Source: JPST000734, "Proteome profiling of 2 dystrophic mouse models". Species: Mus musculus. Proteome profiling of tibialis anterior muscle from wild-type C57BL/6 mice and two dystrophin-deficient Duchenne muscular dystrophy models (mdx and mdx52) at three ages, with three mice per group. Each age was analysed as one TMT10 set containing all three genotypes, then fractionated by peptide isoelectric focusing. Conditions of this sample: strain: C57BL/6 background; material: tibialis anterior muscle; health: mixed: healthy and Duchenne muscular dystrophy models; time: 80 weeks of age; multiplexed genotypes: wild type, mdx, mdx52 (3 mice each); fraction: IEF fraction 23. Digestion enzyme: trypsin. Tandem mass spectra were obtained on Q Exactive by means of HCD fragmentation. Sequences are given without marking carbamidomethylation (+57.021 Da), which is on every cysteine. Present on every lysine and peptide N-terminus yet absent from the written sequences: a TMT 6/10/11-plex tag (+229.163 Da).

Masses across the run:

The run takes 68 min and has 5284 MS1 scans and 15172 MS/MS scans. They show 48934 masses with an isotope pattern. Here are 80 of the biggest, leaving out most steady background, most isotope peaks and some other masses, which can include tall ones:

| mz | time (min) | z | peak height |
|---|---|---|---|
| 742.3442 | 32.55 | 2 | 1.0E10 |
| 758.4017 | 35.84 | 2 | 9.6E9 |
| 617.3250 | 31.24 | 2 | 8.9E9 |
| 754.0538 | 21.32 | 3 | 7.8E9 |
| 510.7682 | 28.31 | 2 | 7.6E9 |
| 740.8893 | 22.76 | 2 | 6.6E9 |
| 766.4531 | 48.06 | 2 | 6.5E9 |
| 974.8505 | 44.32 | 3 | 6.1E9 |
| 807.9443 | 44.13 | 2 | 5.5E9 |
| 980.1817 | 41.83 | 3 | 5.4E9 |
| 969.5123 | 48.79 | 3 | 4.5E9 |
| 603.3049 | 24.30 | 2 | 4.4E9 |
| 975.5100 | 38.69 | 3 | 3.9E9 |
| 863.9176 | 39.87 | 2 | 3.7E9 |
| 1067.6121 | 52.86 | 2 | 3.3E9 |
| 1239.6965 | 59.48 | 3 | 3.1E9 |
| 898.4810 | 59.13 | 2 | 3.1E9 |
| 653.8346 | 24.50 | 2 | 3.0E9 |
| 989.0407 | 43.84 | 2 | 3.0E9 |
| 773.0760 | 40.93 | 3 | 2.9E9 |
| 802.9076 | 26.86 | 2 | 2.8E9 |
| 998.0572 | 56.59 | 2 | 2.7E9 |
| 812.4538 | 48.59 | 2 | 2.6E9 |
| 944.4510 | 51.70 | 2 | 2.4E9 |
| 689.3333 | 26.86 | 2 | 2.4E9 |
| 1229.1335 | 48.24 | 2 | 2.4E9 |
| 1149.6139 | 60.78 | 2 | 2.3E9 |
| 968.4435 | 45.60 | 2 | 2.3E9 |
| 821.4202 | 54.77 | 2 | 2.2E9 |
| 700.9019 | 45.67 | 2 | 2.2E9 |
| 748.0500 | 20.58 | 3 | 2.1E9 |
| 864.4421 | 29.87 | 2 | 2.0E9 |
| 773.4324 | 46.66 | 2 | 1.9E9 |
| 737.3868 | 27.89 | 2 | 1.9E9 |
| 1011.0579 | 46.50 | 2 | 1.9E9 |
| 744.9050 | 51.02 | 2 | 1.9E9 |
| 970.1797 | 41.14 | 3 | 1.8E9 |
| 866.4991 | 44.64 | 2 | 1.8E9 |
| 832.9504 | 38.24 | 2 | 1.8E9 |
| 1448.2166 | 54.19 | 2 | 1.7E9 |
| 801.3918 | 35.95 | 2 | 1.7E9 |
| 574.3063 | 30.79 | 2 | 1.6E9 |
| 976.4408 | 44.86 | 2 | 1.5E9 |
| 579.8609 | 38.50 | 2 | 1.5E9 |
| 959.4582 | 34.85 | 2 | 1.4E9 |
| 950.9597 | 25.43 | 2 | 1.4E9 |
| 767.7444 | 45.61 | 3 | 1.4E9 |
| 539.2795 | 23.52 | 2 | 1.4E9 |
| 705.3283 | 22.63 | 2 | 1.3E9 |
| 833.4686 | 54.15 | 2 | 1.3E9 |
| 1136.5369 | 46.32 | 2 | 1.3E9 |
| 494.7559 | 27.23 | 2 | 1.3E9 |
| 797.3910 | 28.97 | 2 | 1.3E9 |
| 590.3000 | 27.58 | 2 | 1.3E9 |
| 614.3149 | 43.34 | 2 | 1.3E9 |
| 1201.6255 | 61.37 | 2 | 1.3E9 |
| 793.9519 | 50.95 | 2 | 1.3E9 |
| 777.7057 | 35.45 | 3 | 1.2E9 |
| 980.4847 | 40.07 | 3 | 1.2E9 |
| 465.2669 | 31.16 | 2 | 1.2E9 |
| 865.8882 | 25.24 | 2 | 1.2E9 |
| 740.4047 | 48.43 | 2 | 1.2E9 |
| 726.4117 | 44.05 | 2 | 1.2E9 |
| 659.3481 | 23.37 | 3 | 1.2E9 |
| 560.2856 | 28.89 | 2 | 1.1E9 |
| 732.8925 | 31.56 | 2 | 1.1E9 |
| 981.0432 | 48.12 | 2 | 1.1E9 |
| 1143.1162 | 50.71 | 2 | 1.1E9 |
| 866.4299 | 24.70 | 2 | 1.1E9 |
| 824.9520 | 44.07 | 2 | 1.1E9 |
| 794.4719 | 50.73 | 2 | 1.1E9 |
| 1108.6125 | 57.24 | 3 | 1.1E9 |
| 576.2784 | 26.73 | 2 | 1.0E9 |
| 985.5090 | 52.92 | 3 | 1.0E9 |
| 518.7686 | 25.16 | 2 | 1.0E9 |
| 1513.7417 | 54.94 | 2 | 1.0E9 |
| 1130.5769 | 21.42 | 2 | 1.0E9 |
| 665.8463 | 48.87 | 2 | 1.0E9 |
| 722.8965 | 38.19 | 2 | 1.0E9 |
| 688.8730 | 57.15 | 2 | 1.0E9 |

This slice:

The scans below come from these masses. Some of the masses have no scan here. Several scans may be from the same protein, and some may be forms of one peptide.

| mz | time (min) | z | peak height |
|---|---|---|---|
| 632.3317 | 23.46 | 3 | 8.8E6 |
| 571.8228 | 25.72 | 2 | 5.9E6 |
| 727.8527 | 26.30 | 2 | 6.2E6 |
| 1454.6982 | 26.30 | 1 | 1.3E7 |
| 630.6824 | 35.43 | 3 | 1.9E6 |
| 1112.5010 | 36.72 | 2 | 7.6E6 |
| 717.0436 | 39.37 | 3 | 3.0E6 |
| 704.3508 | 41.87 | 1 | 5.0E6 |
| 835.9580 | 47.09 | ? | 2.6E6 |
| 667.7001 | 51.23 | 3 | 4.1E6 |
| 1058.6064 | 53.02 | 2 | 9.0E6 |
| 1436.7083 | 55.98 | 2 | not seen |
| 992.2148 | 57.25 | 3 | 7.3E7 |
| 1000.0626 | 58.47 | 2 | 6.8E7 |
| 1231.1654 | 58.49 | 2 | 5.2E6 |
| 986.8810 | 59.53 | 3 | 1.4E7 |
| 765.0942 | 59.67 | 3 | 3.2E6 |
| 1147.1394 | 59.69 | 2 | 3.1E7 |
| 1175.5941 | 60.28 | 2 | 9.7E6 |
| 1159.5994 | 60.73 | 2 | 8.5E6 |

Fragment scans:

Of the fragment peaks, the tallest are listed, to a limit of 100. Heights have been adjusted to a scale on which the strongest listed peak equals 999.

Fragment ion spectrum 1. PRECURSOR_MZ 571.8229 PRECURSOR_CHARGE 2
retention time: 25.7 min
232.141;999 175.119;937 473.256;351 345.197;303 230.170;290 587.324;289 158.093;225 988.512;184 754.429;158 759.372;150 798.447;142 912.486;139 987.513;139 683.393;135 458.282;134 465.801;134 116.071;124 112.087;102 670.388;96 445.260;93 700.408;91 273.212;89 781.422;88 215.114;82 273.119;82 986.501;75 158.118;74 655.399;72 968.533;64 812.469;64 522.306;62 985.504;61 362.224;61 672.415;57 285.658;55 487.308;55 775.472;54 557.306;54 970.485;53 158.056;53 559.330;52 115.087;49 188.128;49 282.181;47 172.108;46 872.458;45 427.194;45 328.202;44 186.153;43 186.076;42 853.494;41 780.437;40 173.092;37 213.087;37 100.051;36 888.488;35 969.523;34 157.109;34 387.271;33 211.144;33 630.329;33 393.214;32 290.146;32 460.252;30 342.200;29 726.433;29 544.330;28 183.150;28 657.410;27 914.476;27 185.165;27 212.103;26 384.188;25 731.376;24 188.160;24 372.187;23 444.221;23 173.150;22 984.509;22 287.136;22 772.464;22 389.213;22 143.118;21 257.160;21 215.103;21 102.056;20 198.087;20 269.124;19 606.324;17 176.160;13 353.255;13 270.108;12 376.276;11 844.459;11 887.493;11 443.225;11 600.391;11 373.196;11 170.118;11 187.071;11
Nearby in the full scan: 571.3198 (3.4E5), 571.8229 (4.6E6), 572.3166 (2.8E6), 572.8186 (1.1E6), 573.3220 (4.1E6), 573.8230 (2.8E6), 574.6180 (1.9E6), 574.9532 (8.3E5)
Fragment annotation: 175.119 is y1, 473.256 is b2, 345.197 is b1, 230.170 is intact tag, 158.093 is y1-NH3, 754.429 is b5, 798.447 is y7, 683.393 is b4, 112.087 is imm R-NH3, 670.388 is y6, 445.260 is a2, 781.422 is y7-NH3, 273.119 is y2-NH3, 655.399 is a4, 968.533 is b7, 282.181 is int PLA, 853.494 is b6, 780.437 is y7-H2O, 157.109 is y1-H2O, 290.146 is y2, 460.252 is y4, 726.433 is a5, 372.187 is y3-NH3, 389.213 is y3, 443.225 is y4-NH3
Matches:
#1 DQPLAVDR (99%)
From: Nitric oxide synthase 1 (Nos1, Q9Z0J4)

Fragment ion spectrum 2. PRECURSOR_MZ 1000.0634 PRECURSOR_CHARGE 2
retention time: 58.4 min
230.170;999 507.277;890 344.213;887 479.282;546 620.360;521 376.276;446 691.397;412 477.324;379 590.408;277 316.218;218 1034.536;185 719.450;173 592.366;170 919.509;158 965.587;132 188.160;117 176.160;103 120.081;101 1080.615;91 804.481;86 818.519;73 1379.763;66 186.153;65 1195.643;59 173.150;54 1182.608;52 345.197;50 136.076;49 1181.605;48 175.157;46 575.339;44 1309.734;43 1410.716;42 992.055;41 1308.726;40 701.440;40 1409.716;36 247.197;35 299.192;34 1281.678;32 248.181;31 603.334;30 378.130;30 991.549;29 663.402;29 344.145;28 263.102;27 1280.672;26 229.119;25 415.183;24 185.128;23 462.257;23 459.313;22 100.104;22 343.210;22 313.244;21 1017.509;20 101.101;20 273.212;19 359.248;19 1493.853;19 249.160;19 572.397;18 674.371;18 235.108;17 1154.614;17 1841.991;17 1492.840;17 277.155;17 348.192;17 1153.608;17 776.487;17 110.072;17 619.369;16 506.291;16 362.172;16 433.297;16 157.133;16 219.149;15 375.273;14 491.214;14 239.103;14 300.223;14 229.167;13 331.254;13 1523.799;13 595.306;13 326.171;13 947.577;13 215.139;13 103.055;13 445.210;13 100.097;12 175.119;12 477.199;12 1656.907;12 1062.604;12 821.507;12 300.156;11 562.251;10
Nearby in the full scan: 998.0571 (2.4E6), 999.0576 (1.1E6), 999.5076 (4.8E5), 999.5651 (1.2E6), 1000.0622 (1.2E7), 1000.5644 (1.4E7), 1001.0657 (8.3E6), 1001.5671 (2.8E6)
Fragment annotation: 230.170 is intact tag, 507.277 is b2, 344.213 is b1, 479.282 is a2, 620.360 is b3, 376.276 is y1, 691.397 is b4, 477.324 is y2, 590.408 is y3, 316.218 is a1, 1034.536 is b7, 719.450 is y4, 592.366 is a3, 919.509 is b6, 965.587 is y6, 120.081 is imm F, 1080.615 is y7, 804.481 is b5, 818.519 is y5, 1379.763 is y10, 1195.643 is y8, 1182.608 is b8 isotope, 136.076 is imm Y, 1181.605 is b8, 1309.734 is y9 isotope, 1410.716 is b10 isotope, 992.055 is prec-NH3++ isotope, 1308.726 is y9, 701.440 is y4-H2O, 1409.716 is b10, 1281.678 is b9 isotope, 603.334 is b3-NH3, 378.130 is int DDF, 991.549 is prec-NH3++, 663.402 is a4, 344.145 is int LDD, 263.102 is int DF, 1280.672 is b9, 229.119 is int LD, 415.183 is int ALDD, 185.128 is int IA, 459.313 is y2-H2O, 1017.509 is b7-NH3, 359.248 is y1-NH3, 1493.853 is y11 isotope, 249.160 is int YI-CO, 572.397 is y3-H2O, 674.371 is b4-NH3, 235.108 is int DF-CO, 1154.614 is a8 isotope, 1492.840 is y11, 277.155 is int YI, 348.192 is int YIA, 1153.608 is a8, 776.487 is a5, 362.172 is int DFV, 157.133 is int IA-CO, 491.214 is int LDDF, 947.577 is y6-H2O, 215.139 is int LT, 477.199 is int DDFV, 1062.604 is y7-H2O, 300.156 is int ALD
Matches:
#1 NYIALDDFVELTK (99%)
From: Wolframin (Wfs1, P56695)

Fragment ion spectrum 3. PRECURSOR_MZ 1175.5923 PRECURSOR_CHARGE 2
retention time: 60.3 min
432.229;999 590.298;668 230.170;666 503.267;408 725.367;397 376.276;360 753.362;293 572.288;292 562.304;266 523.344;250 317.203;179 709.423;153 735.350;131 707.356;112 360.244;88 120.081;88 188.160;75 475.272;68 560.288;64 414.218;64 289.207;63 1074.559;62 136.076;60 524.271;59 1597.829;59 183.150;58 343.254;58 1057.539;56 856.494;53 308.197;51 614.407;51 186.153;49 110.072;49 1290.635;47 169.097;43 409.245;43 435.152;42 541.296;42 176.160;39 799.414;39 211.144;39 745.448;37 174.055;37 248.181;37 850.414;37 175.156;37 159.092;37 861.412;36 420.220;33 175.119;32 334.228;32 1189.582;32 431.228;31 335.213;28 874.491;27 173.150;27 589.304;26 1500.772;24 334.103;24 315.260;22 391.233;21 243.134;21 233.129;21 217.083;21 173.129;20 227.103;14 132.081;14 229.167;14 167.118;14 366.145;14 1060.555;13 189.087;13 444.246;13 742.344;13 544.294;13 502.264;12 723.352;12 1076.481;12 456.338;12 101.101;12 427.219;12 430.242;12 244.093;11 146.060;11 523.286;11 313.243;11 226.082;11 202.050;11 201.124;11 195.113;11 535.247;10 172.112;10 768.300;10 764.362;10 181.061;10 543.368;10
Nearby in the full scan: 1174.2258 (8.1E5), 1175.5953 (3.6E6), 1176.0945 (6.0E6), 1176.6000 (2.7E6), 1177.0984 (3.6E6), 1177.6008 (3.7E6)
Fragment annotation: 432.229 is b2, 590.298 is b4, 230.170 is intact tag, 503.267 is b3, 725.367 is a5, 376.276 is y1, 753.362 is b5, 572.288 is b4-H2O, 562.304 is a4, 523.344 is y2, 317.203 is b1, 709.423 is y3, 735.350 is b5-H2O, 120.081 is imm F, 475.272 is a3, 414.218 is b2-H2O, 289.207 is a1, 1074.559 is y5, 136.076 is imm Y, 524.271 is int PPITD, 1597.829 is y10, 183.150 is int PI-CO, 1057.539 is y5-NH3, 856.494 is y4, 308.197 is int PPI, 1290.635 is y7, 409.245 is int PPIT, 435.152 is int TDW[Dioxidation], 799.414 is y10++, 211.144 is int PI, 850.414 is b6, 159.092 is imm W, 1189.582 is y6, 1500.772 is y9, 334.103 is int DW[Dioxidation], 217.083 is int TD, 167.118 is int PP-CO, 366.145 is int W[Dioxidation]F, 1060.555 is b8, 189.087 is int TD-CO, 742.344 is int PPITDW[Dioxidation], 427.219 is int PITD, 195.113 is int PP
Matches:
#1 SDASYPPITDW[Dioxidation]FWFK (90%)
From: Basigin (Bsg, P18572)

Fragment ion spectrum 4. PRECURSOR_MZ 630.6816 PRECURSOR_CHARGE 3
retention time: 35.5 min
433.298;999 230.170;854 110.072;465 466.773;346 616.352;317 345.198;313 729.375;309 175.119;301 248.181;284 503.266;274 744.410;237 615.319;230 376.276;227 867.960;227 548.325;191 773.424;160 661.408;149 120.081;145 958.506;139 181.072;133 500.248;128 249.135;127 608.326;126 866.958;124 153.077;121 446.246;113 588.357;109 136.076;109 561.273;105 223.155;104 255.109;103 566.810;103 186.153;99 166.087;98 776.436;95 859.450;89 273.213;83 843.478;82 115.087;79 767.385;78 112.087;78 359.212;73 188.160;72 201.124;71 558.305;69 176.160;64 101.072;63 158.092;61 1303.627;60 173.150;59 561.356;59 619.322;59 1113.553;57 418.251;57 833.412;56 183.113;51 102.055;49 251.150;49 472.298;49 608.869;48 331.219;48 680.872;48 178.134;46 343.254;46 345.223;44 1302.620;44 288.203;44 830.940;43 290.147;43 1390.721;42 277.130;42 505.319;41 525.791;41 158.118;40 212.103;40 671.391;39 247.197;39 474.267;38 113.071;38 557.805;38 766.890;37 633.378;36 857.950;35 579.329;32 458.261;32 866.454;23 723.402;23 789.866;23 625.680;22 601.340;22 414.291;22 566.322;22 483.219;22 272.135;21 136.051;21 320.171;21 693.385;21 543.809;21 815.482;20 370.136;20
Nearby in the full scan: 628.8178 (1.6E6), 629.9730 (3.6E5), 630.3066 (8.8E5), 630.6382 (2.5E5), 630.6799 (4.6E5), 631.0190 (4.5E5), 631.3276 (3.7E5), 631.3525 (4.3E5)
Fragment annotation: 433.298 is y2, 230.170 is intact tag, 466.773 is y6++, 616.352 is b4, 345.198 is b1, 729.375 is b11++, 503.266 is b3, 744.410 is b5, 615.319 is b9++, 376.276 is y1, 548.325 is y3, 773.424 is y12++, 661.408 is y4, 958.506 is b7, 500.248 is int DRDL, 446.246 is b2, 588.357 is a4, 776.436 is y5, 843.478 is b6, 112.087 is imm R-NH3, 101.072 is imm Q, 418.251 is a2, 557.805 is b8++, 458.261 is y6-NH3++, 815.482 is a6
Matches:
#1 DTGIQVDRDLDGK (99%)
From: Nitric oxide synthase 1 (Nos1, Q9Z0J4)

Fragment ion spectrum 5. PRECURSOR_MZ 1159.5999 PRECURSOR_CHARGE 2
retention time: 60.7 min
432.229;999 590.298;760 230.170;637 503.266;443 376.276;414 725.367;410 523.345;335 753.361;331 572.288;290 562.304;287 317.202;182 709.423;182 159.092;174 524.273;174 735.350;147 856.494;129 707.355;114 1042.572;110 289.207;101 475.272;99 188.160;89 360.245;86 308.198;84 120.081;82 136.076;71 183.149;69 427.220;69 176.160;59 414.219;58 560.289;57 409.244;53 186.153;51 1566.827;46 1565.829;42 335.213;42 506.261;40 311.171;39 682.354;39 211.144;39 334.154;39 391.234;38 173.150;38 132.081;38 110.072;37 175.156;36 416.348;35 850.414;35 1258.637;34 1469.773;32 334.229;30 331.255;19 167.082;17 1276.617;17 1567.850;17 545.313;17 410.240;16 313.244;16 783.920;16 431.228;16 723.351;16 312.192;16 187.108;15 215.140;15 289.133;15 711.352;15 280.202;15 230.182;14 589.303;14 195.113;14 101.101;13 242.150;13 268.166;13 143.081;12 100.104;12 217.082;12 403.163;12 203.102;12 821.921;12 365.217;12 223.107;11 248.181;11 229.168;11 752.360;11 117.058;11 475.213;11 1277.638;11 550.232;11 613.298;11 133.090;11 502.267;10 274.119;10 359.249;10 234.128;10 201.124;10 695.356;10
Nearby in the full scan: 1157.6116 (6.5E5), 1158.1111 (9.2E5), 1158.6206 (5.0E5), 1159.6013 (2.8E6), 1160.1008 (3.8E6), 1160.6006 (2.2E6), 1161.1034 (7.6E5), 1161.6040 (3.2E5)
Relative to scan 3, the neutral mass is about 31.98 Da lighter. Recurring here: scan 3's b3, b4, b5, b6, y1, y2, y3 and y4. Shifted by that mass: scan 3's y5 to 1042.572, y7 to 1258.637, y10 to 1565.829.
Fragment annotation: 432.229 is b2, 590.298 is b4, 230.170 is intact tag, 503.266 is b3, 376.276 is y1, 725.367 is a5, 523.345 is y2, 753.361 is b5, 572.288 is b4-H2O, 562.304 is a4, 317.202 is b1, 709.423 is y3, 159.092 is imm W, 524.273 is int PPITD, 735.350 is b5-H2O, 856.494 is y4, 1042.572 is y5, 289.207 is a1, 475.272 is a3, 308.198 is int PPI, 120.081 is imm F, 136.076 is imm Y, 183.149 is int PI-CO, 427.220 is int PITD, 414.219 is b2-H2O, 409.244 is int PPIT, 1566.827 is y10 isotope, 1565.829 is y10, 211.144 is int PI, 334.154 is int WF, 850.414 is b6, 1258.637 is y7, 1276.617 is b10, 312.192 is int PIT, 215.140 is int IT, 195.113 is int PP, 217.082 is int TD, 403.163 is int TDW, 550.232 is int TDWF, 613.298 is int PITDW, 359.249 is y1-NH3
Matches:
#1 SDASYPPITDWFWFK (99%)
From: Basigin (Bsg, P18572)

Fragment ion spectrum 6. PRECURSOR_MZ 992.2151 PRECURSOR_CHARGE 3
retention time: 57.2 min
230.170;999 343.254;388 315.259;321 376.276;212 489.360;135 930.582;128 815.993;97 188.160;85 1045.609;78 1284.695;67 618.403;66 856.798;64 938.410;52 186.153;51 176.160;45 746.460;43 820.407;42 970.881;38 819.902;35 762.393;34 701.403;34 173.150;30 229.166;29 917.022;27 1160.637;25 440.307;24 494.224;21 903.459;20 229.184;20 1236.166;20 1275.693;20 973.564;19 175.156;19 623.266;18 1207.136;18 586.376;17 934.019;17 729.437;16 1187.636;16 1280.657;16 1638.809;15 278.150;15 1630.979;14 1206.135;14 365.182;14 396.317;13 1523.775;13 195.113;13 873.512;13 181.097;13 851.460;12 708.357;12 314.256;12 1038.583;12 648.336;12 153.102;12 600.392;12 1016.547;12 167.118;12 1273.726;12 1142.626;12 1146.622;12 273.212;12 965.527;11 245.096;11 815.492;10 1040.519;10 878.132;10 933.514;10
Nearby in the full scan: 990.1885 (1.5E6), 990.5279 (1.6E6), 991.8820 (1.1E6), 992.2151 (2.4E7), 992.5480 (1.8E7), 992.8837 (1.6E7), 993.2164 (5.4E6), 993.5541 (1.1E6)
Fragment annotation: 230.170 is intact tag, 343.254 is b1, 315.259 is a1, 376.276 is y1, 489.360 is y2, 930.582 is y6, 815.993 is y10++, 1045.609 is y7, 618.403 is y3, 746.460 is y4, 970.881 is prec-CH4SO+++, 701.403 is int DKID, 917.022 is y12++, 1160.637 is y8, 440.307 is b2, 973.564 is y13++, 586.376 is int DKI, 729.437 is y4-NH3, 1280.657 is b10-CH4SO, 1630.979 is y10, 195.113 is int PP, 873.512 is y11++, 851.460 is b11++, 600.392 is y3-H2O, 167.118 is int PP-CO, 1273.726 is y9, 1142.626 is y8-H2O, 245.096 is int PM[Oxidation], 878.132 is y19+++
Matches:
#1 LPPM[Oxidation]SEELSDKIDDLAQEIK (99%)
From: Laminin subunit alpha-2 (Lama2, Q60675)

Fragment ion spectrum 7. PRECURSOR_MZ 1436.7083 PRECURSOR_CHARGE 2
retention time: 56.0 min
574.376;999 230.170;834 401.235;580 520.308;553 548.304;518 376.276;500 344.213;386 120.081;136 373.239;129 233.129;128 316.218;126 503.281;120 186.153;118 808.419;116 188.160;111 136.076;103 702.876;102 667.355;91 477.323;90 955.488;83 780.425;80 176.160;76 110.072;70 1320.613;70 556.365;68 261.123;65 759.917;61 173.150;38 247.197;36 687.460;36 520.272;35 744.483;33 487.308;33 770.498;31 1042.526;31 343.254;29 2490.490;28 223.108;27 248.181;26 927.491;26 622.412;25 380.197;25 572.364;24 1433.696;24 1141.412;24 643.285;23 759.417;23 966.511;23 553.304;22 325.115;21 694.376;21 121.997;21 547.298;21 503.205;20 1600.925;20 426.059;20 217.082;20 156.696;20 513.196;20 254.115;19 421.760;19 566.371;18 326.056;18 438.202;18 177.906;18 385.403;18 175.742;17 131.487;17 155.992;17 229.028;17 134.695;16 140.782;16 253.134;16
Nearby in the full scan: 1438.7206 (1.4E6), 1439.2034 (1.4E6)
Fragment annotation: 574.376 is y3, 230.170 is intact tag, 401.235 is b2, 520.308 is a3, 548.304 is b3, 376.276 is y1, 344.213 is b1, 120.081 is imm F, 373.239 is a2, 233.129 is int PY-CO, 316.218 is a1, 808.419 is b5, 136.076 is imm Y, 477.323 is y2, 955.488 is b6, 780.425 is a5, 1320.613 is b9, 556.365 is y3-H2O, 261.123 is int PY, 687.460 is y4, 770.498 is y5-CH4SO, 1042.526 is b7, 927.491 is a6, 1433.696 is b10, 217.082 is int DT, 513.196 is int FSYD
Matches:
#1 NGFPYFSYDLGSGDTSTM[Oxidation]IPTK (99%)
From: Laminin subunit alpha-2 (Lama2, Q60675)

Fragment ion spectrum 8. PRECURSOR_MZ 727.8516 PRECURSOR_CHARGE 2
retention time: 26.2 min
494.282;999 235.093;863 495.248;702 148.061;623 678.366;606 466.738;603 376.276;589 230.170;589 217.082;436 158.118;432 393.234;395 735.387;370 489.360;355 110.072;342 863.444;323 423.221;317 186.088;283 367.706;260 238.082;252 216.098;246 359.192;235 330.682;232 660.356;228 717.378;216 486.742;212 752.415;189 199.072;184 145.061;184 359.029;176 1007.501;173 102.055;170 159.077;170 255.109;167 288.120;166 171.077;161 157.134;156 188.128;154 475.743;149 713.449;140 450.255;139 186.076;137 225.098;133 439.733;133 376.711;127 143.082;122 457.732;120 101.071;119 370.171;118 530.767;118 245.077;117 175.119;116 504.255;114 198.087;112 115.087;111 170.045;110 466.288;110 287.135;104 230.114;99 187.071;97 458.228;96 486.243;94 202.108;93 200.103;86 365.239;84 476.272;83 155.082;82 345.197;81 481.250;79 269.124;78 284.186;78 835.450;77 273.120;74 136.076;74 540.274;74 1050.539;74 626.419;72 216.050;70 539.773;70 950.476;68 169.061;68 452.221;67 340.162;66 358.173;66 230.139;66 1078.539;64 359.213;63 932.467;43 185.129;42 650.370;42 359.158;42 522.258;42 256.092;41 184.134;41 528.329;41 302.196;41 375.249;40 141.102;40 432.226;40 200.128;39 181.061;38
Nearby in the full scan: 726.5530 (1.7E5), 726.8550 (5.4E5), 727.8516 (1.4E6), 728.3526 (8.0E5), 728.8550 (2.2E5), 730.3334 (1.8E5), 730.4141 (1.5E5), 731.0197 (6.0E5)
Fragment annotation: 494.282 is b2, 235.093 is y2, 148.061 is y1, 678.366 is b4, 230.170 is intact tag, 217.082 is y2-H2O, 393.234 is b1, 735.387 is b5, 863.444 is b6, 216.098 is int SGA, 660.356 is b4-H2O, 717.378 is b5-H2O, 1007.501 is b8, 102.055 is imm E, 255.109 is int SGQ-H2O, 288.120 is y3-H2O, 101.071 is imm Q, 370.171 is int PSGQ, 198.087 is int SGA-H2O, 466.288 is a2, 287.135 is int SGAA, 230.114 is int AAS, 200.103 is int GAA, 365.239 is a1, 476.272 is b2-H2O, 835.450 is a6, 273.120 is int SGQ, 136.076 is imm Y, 1050.539 is a9, 950.476 is b7, 1078.539 is b9, 932.467 is b7-H2O, 650.370 is a4, 359.158 is y4-H2O
Matches:
#1 YTPSGQSGAAASE (99%)
From: Fructose-bisphosphate aldolase A (Aldoa, P05064)

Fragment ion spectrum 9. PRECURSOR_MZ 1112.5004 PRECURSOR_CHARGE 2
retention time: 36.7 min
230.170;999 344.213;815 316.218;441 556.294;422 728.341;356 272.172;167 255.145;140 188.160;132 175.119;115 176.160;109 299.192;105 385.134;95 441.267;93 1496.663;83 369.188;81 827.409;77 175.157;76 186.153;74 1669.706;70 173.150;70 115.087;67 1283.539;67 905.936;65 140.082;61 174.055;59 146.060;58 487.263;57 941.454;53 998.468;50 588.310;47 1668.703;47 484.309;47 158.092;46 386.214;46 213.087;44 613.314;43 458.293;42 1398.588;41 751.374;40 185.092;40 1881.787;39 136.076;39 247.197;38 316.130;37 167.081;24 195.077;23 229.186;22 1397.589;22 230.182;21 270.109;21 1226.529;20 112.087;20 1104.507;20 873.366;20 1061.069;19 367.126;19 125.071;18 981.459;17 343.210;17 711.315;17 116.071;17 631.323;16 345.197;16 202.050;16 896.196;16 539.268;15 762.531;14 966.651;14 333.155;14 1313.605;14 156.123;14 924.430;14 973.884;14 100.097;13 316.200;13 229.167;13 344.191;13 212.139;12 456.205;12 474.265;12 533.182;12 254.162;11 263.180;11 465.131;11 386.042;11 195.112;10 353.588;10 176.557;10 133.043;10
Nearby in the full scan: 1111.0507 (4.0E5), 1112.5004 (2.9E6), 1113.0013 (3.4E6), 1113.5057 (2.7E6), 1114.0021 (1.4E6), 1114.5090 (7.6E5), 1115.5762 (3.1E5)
Fragment annotation: 230.170 is intact tag, 344.213 is b1, 316.218 is a1, 556.294 is b3, 728.341 is b5, 272.172 is y2, 255.145 is y2-NH3, 175.119 is y1, 385.134 is int PDGD, 441.267 is b2, 1496.663 is y12, 369.188 is y3-NH3, 827.409 is b6, 1669.706 is y14 isotope, 1283.539 is y10, 487.263 is y4, 941.454 is b7, 998.468 is b8, 588.310 is y5, 1668.703 is y14, 158.092 is y1-NH3, 386.214 is y3, 213.087 is int PD, 613.314 is b4, 751.374 is y6, 185.092 is int PD-CO, 136.076 is imm Y, 316.130 is int PW[Dioxidation], 1397.589 is y11, 270.109 is int PDG, 1226.529 is y9, 112.087 is imm R-NH3, 711.315 is b5-NH3, 539.268 is b3-NH3, 1313.605 is b10, 924.430 is b7-NH3, 533.182 is int GPW[Dioxidation]C, 254.162 is y2-H2O, 133.043 is imm C(cam)
Matches:
#1 NPDGDVNGPW[Dioxidation]CYTTNPR (90%)
From: Plasminogen (Plg, P20918)

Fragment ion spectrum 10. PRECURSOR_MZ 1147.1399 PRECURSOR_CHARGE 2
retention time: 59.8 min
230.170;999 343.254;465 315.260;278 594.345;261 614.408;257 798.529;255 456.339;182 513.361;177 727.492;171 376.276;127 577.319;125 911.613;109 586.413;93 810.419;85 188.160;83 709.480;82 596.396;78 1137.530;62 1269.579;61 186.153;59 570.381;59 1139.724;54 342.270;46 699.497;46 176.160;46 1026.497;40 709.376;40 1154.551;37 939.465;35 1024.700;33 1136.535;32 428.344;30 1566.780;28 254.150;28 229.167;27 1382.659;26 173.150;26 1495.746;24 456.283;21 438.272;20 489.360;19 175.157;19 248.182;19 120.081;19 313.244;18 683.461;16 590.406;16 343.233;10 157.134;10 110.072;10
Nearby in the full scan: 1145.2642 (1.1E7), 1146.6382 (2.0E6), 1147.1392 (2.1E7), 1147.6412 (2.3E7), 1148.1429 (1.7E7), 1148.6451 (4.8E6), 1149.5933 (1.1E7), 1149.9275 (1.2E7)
Fragment annotation: 230.170 is intact tag, 343.254 is b1, 315.260 is a1, 594.345 is y2, 614.408 is b4, 798.529 is b6, 456.339 is b2, 513.361 is b3, 727.492 is b5, 376.276 is y1, 577.319 is y2-NH3, 911.613 is b7, 586.413 is a4, 810.419 is y4, 709.480 is b5-H2O, 596.396 is b4-H2O, 1137.530 is y7-NH3, 1269.579 is y8, 1139.724 is b9, 699.497 is a5, 1026.497 is y6, 709.376 is y3, 1154.551 is y7, 939.465 is y5, 1024.700 is b8, 1136.535 is y7-H2O, 428.344 is a2, 1566.780 is y11, 1382.659 is y9, 1495.746 is y10
Matches:
#1 ILGTLALIDQSETDW[Dioxidation]K (90%)
From: Inorganic pyrophosphatase 2, mitochondrial (Ppa2, Q91VM9)

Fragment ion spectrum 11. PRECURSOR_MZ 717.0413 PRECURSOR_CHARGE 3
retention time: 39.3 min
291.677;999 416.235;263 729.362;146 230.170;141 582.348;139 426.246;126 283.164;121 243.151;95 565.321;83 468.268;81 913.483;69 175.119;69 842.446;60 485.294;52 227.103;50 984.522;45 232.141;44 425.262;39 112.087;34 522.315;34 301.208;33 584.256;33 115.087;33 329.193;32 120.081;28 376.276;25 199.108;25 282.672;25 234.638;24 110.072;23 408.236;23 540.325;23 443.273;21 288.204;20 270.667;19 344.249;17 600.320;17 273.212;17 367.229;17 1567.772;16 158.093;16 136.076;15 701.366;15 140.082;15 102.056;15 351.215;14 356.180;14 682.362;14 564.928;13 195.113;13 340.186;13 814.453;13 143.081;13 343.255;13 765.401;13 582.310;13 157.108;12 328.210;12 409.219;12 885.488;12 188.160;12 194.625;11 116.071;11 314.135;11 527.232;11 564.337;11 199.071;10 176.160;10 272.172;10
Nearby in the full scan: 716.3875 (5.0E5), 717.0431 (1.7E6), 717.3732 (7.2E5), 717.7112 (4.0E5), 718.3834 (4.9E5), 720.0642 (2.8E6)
Fragment annotation: 291.677 is y5++, 416.235 is b2, 729.362 is b5, 230.170 is intact tag, 582.348 is y5, 283.164 is y5-NH3++, 243.151 is y4++, 565.321 is y5-NH3, 468.268 is y4-NH3, 913.483 is b7, 175.119 is y1, 842.446 is b6, 485.294 is y4, 227.103 is int PE, 984.522 is b8, 232.141 is y2, 112.087 is imm R-NH3, 301.208 is b1, 584.256 is int PELED, 115.087 is int AA-CO, 199.108 is int PE-CO, 234.638 is y4-NH3++, 408.236 is int PPRG, 600.320 is b4, 273.212 is a1, 1567.772 is b13, 158.093 is y1-NH3, 701.366 is a5, 102.056 is imm E, 351.215 is int PPR, 195.113 is int PP, 340.186 is y6-H2O++, 814.453 is a6, 143.081 is int AA, 582.310 is b4-H2O, 157.108 is y1-H2O, 885.488 is a7, 194.625 is y3++, 314.135 is int PSE
Matches:
#1 ADPSELAAPELEDPPRGR (99%)
From: Calcium uptake protein 3, mitochondrial (Micu3, Q9CTY5)

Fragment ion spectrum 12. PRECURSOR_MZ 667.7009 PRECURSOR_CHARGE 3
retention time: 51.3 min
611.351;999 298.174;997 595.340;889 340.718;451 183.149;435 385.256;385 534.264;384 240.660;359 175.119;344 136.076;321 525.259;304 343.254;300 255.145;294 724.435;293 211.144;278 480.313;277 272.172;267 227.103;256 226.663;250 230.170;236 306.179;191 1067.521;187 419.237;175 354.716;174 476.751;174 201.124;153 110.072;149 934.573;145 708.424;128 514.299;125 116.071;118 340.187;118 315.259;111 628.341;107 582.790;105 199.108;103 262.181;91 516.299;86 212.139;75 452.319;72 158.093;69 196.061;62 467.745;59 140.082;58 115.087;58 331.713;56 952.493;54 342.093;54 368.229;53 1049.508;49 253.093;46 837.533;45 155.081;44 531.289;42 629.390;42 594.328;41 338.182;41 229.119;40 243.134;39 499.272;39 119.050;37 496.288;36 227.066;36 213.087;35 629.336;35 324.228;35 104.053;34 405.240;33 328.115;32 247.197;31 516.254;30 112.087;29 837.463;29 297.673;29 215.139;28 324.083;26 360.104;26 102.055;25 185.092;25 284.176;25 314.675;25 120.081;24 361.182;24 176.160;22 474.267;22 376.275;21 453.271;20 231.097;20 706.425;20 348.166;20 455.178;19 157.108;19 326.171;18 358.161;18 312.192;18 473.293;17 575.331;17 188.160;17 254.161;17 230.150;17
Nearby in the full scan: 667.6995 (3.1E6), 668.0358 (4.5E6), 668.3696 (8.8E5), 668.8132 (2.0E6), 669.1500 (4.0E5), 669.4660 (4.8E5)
Fragment annotation: 611.351 is y5, 298.174 is b3++, 595.340 is b3, 183.149 is int PI-CO, 385.256 is y3, 534.264 is b7++, 240.660 is b2++, 175.119 is y1, 525.259 is b7-H2O++, 343.254 is b1, 255.145 is y2-NH3, 724.435 is y6, 211.144 is int PI, 480.313 is b2, 272.172 is y2, 227.103 is int PE, 230.170 is intact tag, 306.179 is y5++, 1067.521 is b7, 419.237 is b5++, 354.716 is b4++, 476.751 is b6++, 201.124 is int DI-CO, 110.072 is imm H, 934.573 is y8, 708.424 is b4, 514.299 is y4, 340.187 is int LPE, 315.259 is a1, 582.790 is b8++, 199.108 is int PE-CO, 516.299 is y9-H2O++, 452.319 is a2, 158.093 is y1-NH3, 467.745 is b6-H2O++, 952.493 is b6, 342.093 is int EDD-H2O, 368.229 is y3-NH3, 1049.508 is b7-H2O, 253.093 is int HD, 594.328 is y5-NH3, 229.119 is int DI, 243.134 is int IE, 496.288 is y4-H2O, 213.087 is int DP, 324.228 is int PIL, 328.115 is int DDP, 112.087 is imm R-NH3, 837.463 is b5, 215.139 is int IE-CO, 360.104 is int EDD, 102.055 is imm E, 185.092 is int DP-CO, 453.271 is int ILPE, 706.425 is y6-H2O, 157.108 is y1-H2O, 326.171 is int DPI, 358.161 is int DIE, 254.161 is y2-H2O
Matches:
#1 LHDIEDDPILPEIPR (99%)
From: Cytosolic phospholipase A2 epsilon (Pla2g4e, Q50L42)

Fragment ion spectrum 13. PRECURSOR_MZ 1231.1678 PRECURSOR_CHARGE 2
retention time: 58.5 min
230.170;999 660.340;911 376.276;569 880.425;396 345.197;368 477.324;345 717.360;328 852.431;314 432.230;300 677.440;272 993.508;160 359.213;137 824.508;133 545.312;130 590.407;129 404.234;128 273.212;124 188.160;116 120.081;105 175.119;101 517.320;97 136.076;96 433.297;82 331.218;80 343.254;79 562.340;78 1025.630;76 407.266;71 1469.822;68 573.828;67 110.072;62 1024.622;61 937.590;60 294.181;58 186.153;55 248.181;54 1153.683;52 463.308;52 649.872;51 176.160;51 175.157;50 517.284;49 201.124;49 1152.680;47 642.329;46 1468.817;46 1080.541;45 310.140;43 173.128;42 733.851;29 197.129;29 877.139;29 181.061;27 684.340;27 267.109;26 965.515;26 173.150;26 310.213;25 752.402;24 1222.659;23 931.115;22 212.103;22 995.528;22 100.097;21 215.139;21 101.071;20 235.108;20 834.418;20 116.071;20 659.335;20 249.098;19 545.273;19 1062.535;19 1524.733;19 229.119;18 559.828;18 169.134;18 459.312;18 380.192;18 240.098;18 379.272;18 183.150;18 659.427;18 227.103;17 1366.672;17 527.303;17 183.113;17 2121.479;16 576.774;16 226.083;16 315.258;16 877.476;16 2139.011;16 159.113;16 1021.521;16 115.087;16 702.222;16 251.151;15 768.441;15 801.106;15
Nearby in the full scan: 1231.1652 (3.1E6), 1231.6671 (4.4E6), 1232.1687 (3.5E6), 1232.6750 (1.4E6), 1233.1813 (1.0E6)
Fragment annotation: 230.170 is intact tag, 660.340 is b4, 376.276 is y1, 880.425 is b6, 345.197 is b1, 477.324 is y2, 717.360 is b5, 852.431 is a6, 432.230 is b2, 677.440 is y4, 993.508 is b7, 824.508 is y5, 545.312 is b3, 590.407 is y3, 404.234 is a2, 120.081 is imm F, 517.320 is a3, 136.076 is imm Y, 1025.630 is y7 isotope, 1469.822 is y12 isotope, 1024.622 is y7, 937.590 is y6, 1153.683 is y9 isotope, 201.124 is int SL, 1152.680 is y9, 642.329 is b4-H2O, 1468.817 is y12, 1080.541 is b8, 173.128 is int SL-CO, 197.129 is int LT-H2O, 965.515 is a7, 1222.659 is prec-NH3++, 215.139 is int LT, 101.071 is imm Q, 235.108 is int FS, 1062.535 is b8-H2O, 1524.733 is b13, 229.119 is int LD, 459.312 is y2-H2O, 659.427 is y4-H2O, 1366.672 is b11, 527.303 is b3-H2O, 183.113 is int SL-H2O
Matches:
#1 DSLDGYISTQGASLFSLTK (99%)
From: Plasminogen (Plg, P20918)

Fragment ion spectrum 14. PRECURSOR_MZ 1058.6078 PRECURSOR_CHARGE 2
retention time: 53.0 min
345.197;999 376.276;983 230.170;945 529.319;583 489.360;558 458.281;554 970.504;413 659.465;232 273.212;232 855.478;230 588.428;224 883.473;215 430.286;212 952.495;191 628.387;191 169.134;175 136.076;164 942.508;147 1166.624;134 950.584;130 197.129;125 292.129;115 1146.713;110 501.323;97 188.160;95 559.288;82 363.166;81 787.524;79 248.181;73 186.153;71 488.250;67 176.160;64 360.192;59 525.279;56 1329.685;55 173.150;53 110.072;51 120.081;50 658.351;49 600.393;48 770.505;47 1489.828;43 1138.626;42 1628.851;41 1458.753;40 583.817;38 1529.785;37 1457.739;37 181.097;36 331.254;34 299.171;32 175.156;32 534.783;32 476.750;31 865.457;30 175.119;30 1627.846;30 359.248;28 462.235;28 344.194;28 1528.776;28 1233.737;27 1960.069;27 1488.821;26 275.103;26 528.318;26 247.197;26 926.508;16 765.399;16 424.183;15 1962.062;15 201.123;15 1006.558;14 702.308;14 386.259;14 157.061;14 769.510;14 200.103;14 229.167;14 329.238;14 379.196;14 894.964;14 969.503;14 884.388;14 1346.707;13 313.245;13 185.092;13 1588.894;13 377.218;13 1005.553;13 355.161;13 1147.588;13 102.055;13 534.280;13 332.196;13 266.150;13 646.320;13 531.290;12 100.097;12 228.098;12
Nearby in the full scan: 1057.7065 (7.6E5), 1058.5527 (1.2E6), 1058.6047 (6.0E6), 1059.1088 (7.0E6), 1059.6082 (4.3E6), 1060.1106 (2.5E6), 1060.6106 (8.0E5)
Fragment annotation: 345.197 is b1, 376.276 is y1, 230.170 is intact tag, 529.319 is b3, 489.360 is y2, 458.281 is b2, 970.504 is b8, 659.465 is y4, 855.478 is a7, 588.428 is y3, 883.473 is b7, 430.286 is a2, 952.495 is b8-H2O, 628.387 is b4, 169.134 is int PV-CO, 136.076 is imm Y, 942.508 is a8, 1166.624 is b10, 950.584 is y6, 197.129 is int PV, 292.129 is int YQ, 1146.713 is y8, 501.323 is a3, 559.288 is int PVYQA, 363.166 is int YQA, 787.524 is y5, 488.250 is int PVYQ, 360.192 is int PVY, 1329.685 is b11, 658.351 is int PVYQAV, 600.393 is a4, 1489.828 is y12 isotope, 1138.626 is a10, 1628.851 is b14 isotope, 1458.753 is b12 isotope, 1529.785 is b13 isotope, 1457.739 is b12, 299.171 is int QAV, 865.457 is b7-H2O, 1627.846 is b14, 359.248 is y1-NH3, 462.235 is int VYQA, 1528.776 is b13, 1233.737 is y9, 1488.821 is y12, 200.103 is int QA, 185.092 is int SP, 355.161 is int AVD[Dehydrated]S
Matches:
#1 DLAVD[Dehydrated]SASPVYQAVIK (75%)
#2 DLAVDS[Dehydrated]ASPVYQAVIK (15%)
Same sequence; the site is what is uncertain.
From: LIM domain-binding protein 3 (Ldb3, Q9JKS4)

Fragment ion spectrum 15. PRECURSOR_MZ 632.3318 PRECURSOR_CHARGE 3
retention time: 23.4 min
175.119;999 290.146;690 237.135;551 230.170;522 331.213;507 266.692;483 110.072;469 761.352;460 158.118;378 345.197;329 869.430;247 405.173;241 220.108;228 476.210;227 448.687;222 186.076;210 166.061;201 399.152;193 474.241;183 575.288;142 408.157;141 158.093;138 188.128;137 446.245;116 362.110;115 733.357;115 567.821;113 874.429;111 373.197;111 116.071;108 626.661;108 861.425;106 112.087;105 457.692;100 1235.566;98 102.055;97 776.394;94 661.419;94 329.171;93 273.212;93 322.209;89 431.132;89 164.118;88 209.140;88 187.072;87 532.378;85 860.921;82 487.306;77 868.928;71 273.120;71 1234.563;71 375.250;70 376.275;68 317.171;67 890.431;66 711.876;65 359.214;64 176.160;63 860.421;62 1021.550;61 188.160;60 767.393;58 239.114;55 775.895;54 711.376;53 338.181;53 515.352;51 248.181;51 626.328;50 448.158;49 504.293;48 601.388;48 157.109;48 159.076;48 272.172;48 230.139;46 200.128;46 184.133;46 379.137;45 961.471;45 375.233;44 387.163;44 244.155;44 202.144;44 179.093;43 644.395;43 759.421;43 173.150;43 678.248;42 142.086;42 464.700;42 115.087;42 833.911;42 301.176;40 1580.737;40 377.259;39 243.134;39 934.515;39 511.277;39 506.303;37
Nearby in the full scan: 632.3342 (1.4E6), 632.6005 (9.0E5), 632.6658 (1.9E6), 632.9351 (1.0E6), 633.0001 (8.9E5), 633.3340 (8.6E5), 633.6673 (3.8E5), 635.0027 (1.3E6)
Fragment annotation: 175.119 is y1, 230.170 is intact tag, 331.213 is y3++, 266.692 is y2++, 761.352 is b5, 345.197 is b1, 474.241 is b2, 575.288 is b3, 158.093 is y1-NH3, 446.245 is a2, 733.357 is a5, 567.821 is y8++, 874.429 is b6, 626.661 is prec-NH3+++, 112.087 is imm R-NH3, 1235.566 is b10 isotope, 102.055 is imm E, 776.394 is y12++ isotope, 661.419 is y3, 322.209 is y3-H2O++, 532.378 is y2, 1234.563 is b10, 711.876 is y11++ isotope, 1021.550 is y7, 775.895 is y12++, 711.376 is y11++, 515.352 is y2-NH3, 626.328 is prec-H2O+++, 157.109 is y1-H2O, 961.471 is b7, 644.395 is y3-NH3, 759.421 is y4-NH3, 934.515 is y6, 511.277 is y7++
Matches:
#1 DETGELSSADEKR (99%)
From: Regulator of nonsense transcripts 1 (Upf1, Q9EPU0)

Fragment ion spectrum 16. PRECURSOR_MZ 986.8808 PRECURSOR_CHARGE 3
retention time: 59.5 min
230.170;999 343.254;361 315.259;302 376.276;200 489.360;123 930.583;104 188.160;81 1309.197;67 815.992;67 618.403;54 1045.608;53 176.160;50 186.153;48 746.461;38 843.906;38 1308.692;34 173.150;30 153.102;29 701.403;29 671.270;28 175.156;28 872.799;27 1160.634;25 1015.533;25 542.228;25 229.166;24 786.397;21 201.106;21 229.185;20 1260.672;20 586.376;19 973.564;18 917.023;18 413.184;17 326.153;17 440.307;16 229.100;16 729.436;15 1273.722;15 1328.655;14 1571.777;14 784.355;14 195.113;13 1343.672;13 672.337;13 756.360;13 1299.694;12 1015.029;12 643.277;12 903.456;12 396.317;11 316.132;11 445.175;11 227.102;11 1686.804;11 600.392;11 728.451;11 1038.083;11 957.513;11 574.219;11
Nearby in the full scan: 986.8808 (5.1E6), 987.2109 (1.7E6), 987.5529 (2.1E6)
Against scan 6, this peptide measures about 16.00 Da lighter. The peaks in common include scan 6's y4, y6, y7, y8, y9, y10++, y12++ and y13++. Shifted by that mass, divided by the ion's charge: that scan's y19+++ to 872.799.
Fragment annotation: 230.170 is intact tag, 343.254 is b1, 315.259 is a1, 376.276 is y1, 489.360 is y2, 930.583 is y6, 1309.197 is y19++ isotope, 815.992 is y10++, 618.403 is y3, 1045.608 is y7, 746.461 is y4, 1308.692 is y19++, 701.403 is int DKID, 671.270 is int PPMSEE, 872.799 is y19+++, 1160.634 is y8, 1015.533 is b14++ isotope, 542.228 is int PPMSE, 201.106 is int PM-CO, 586.376 is int DKI, 973.564 is y13++, 917.023 is y12++, 413.184 is int PPMS, 326.153 is int PPM, 440.307 is b2, 229.100 is int PM, 729.436 is y4-NH3, 1273.722 is y9, 1328.655 is b10, 195.113 is int PP, 1299.694 is y19-H2O++, 1015.029 is b14++, 316.132 is int PMS, 445.175 is int PMSE, 600.392 is y3-H2O, 728.451 is y4-H2O, 1038.083 is y14++, 957.513 is b13++, 574.219 is int PMSEE
Matches:
#1 LPPMSEELSDKIDDLAQEIK (99%)
From: Laminin subunit alpha-2 (Lama2, Q60675)

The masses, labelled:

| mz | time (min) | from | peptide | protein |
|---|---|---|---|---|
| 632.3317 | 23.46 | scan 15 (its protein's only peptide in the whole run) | DETGELSSADEKR | Upf1 (rests on one peptide) |
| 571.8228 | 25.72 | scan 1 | DQPLAVDR | Nos1 |
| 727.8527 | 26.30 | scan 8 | YTPSGQSGAAASE | Aldoa |
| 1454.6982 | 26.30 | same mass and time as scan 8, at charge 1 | YTPSGQSGAAASE | Aldoa |
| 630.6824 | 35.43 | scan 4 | DTGIQVDRDLDGK | Nos1 |
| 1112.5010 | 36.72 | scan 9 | NPDGDVNGPW[Dioxidation]CYTTNPR | Plg |
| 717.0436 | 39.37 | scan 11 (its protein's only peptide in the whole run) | ADPSELAAPELEDPPRGR | Micu3 (rests on one peptide) |
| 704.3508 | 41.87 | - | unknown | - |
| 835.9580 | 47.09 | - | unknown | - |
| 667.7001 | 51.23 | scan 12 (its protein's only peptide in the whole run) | LHDIEDDPILPEIPR | Pla2g4e (rests on one peptide) |
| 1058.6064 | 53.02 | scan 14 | DLAVD[Dehydrated]SASPVYQAVIK (site uncertain) | Ldb3 |
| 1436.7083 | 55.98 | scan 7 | NGFPYFSYDLGSGDTSTM[Oxidation]IPTK | Lama2 |
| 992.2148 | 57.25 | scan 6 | LPPM[Oxidation]SEELSDKIDDLAQEIK | Lama2 |
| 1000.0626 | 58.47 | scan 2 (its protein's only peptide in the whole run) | NYIALDDFVELTK | Wfs1 (rests on one peptide) |
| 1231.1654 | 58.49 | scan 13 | DSLDGYISTQGASLFSLTK | Plg |
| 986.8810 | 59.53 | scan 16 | LPPMSEELSDKIDDLAQEIK | Lama2 |
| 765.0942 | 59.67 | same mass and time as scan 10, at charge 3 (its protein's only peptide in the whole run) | ILGTLALIDQSETDW[Dioxidation]K | Ppa2 (rests on one peptide) |
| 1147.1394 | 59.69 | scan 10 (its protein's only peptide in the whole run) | ILGTLALIDQSETDW[Dioxidation]K | Ppa2 (rests on one peptide) |
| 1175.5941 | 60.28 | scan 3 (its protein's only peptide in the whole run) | SDASYPPITDW[Dioxidation]FWFK | Bsg (rests on one peptide) |
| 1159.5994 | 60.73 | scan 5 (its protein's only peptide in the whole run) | SDASYPPITDWFWFK | Bsg (rests on one peptide) |

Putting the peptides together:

- Scans 1 and 4: 2 peptides of Nitric oxide synthase 1 (Nos1, Q9Z0J4). These scans cover residues 144-151 and 230-242 of its 1429 residues.
- Scans 6, 7 and 16: 2 peptides of Laminin subunit alpha-2 (Lama2, Q60675). These scans cover residues 1859-1878 and 2816-2837 of its 3118 residues.
- Scans 9 and 13: 2 peptides of Plasminogen (Plg, P20918). These scans cover residues 20-38 and 533-549 of its 812 residues.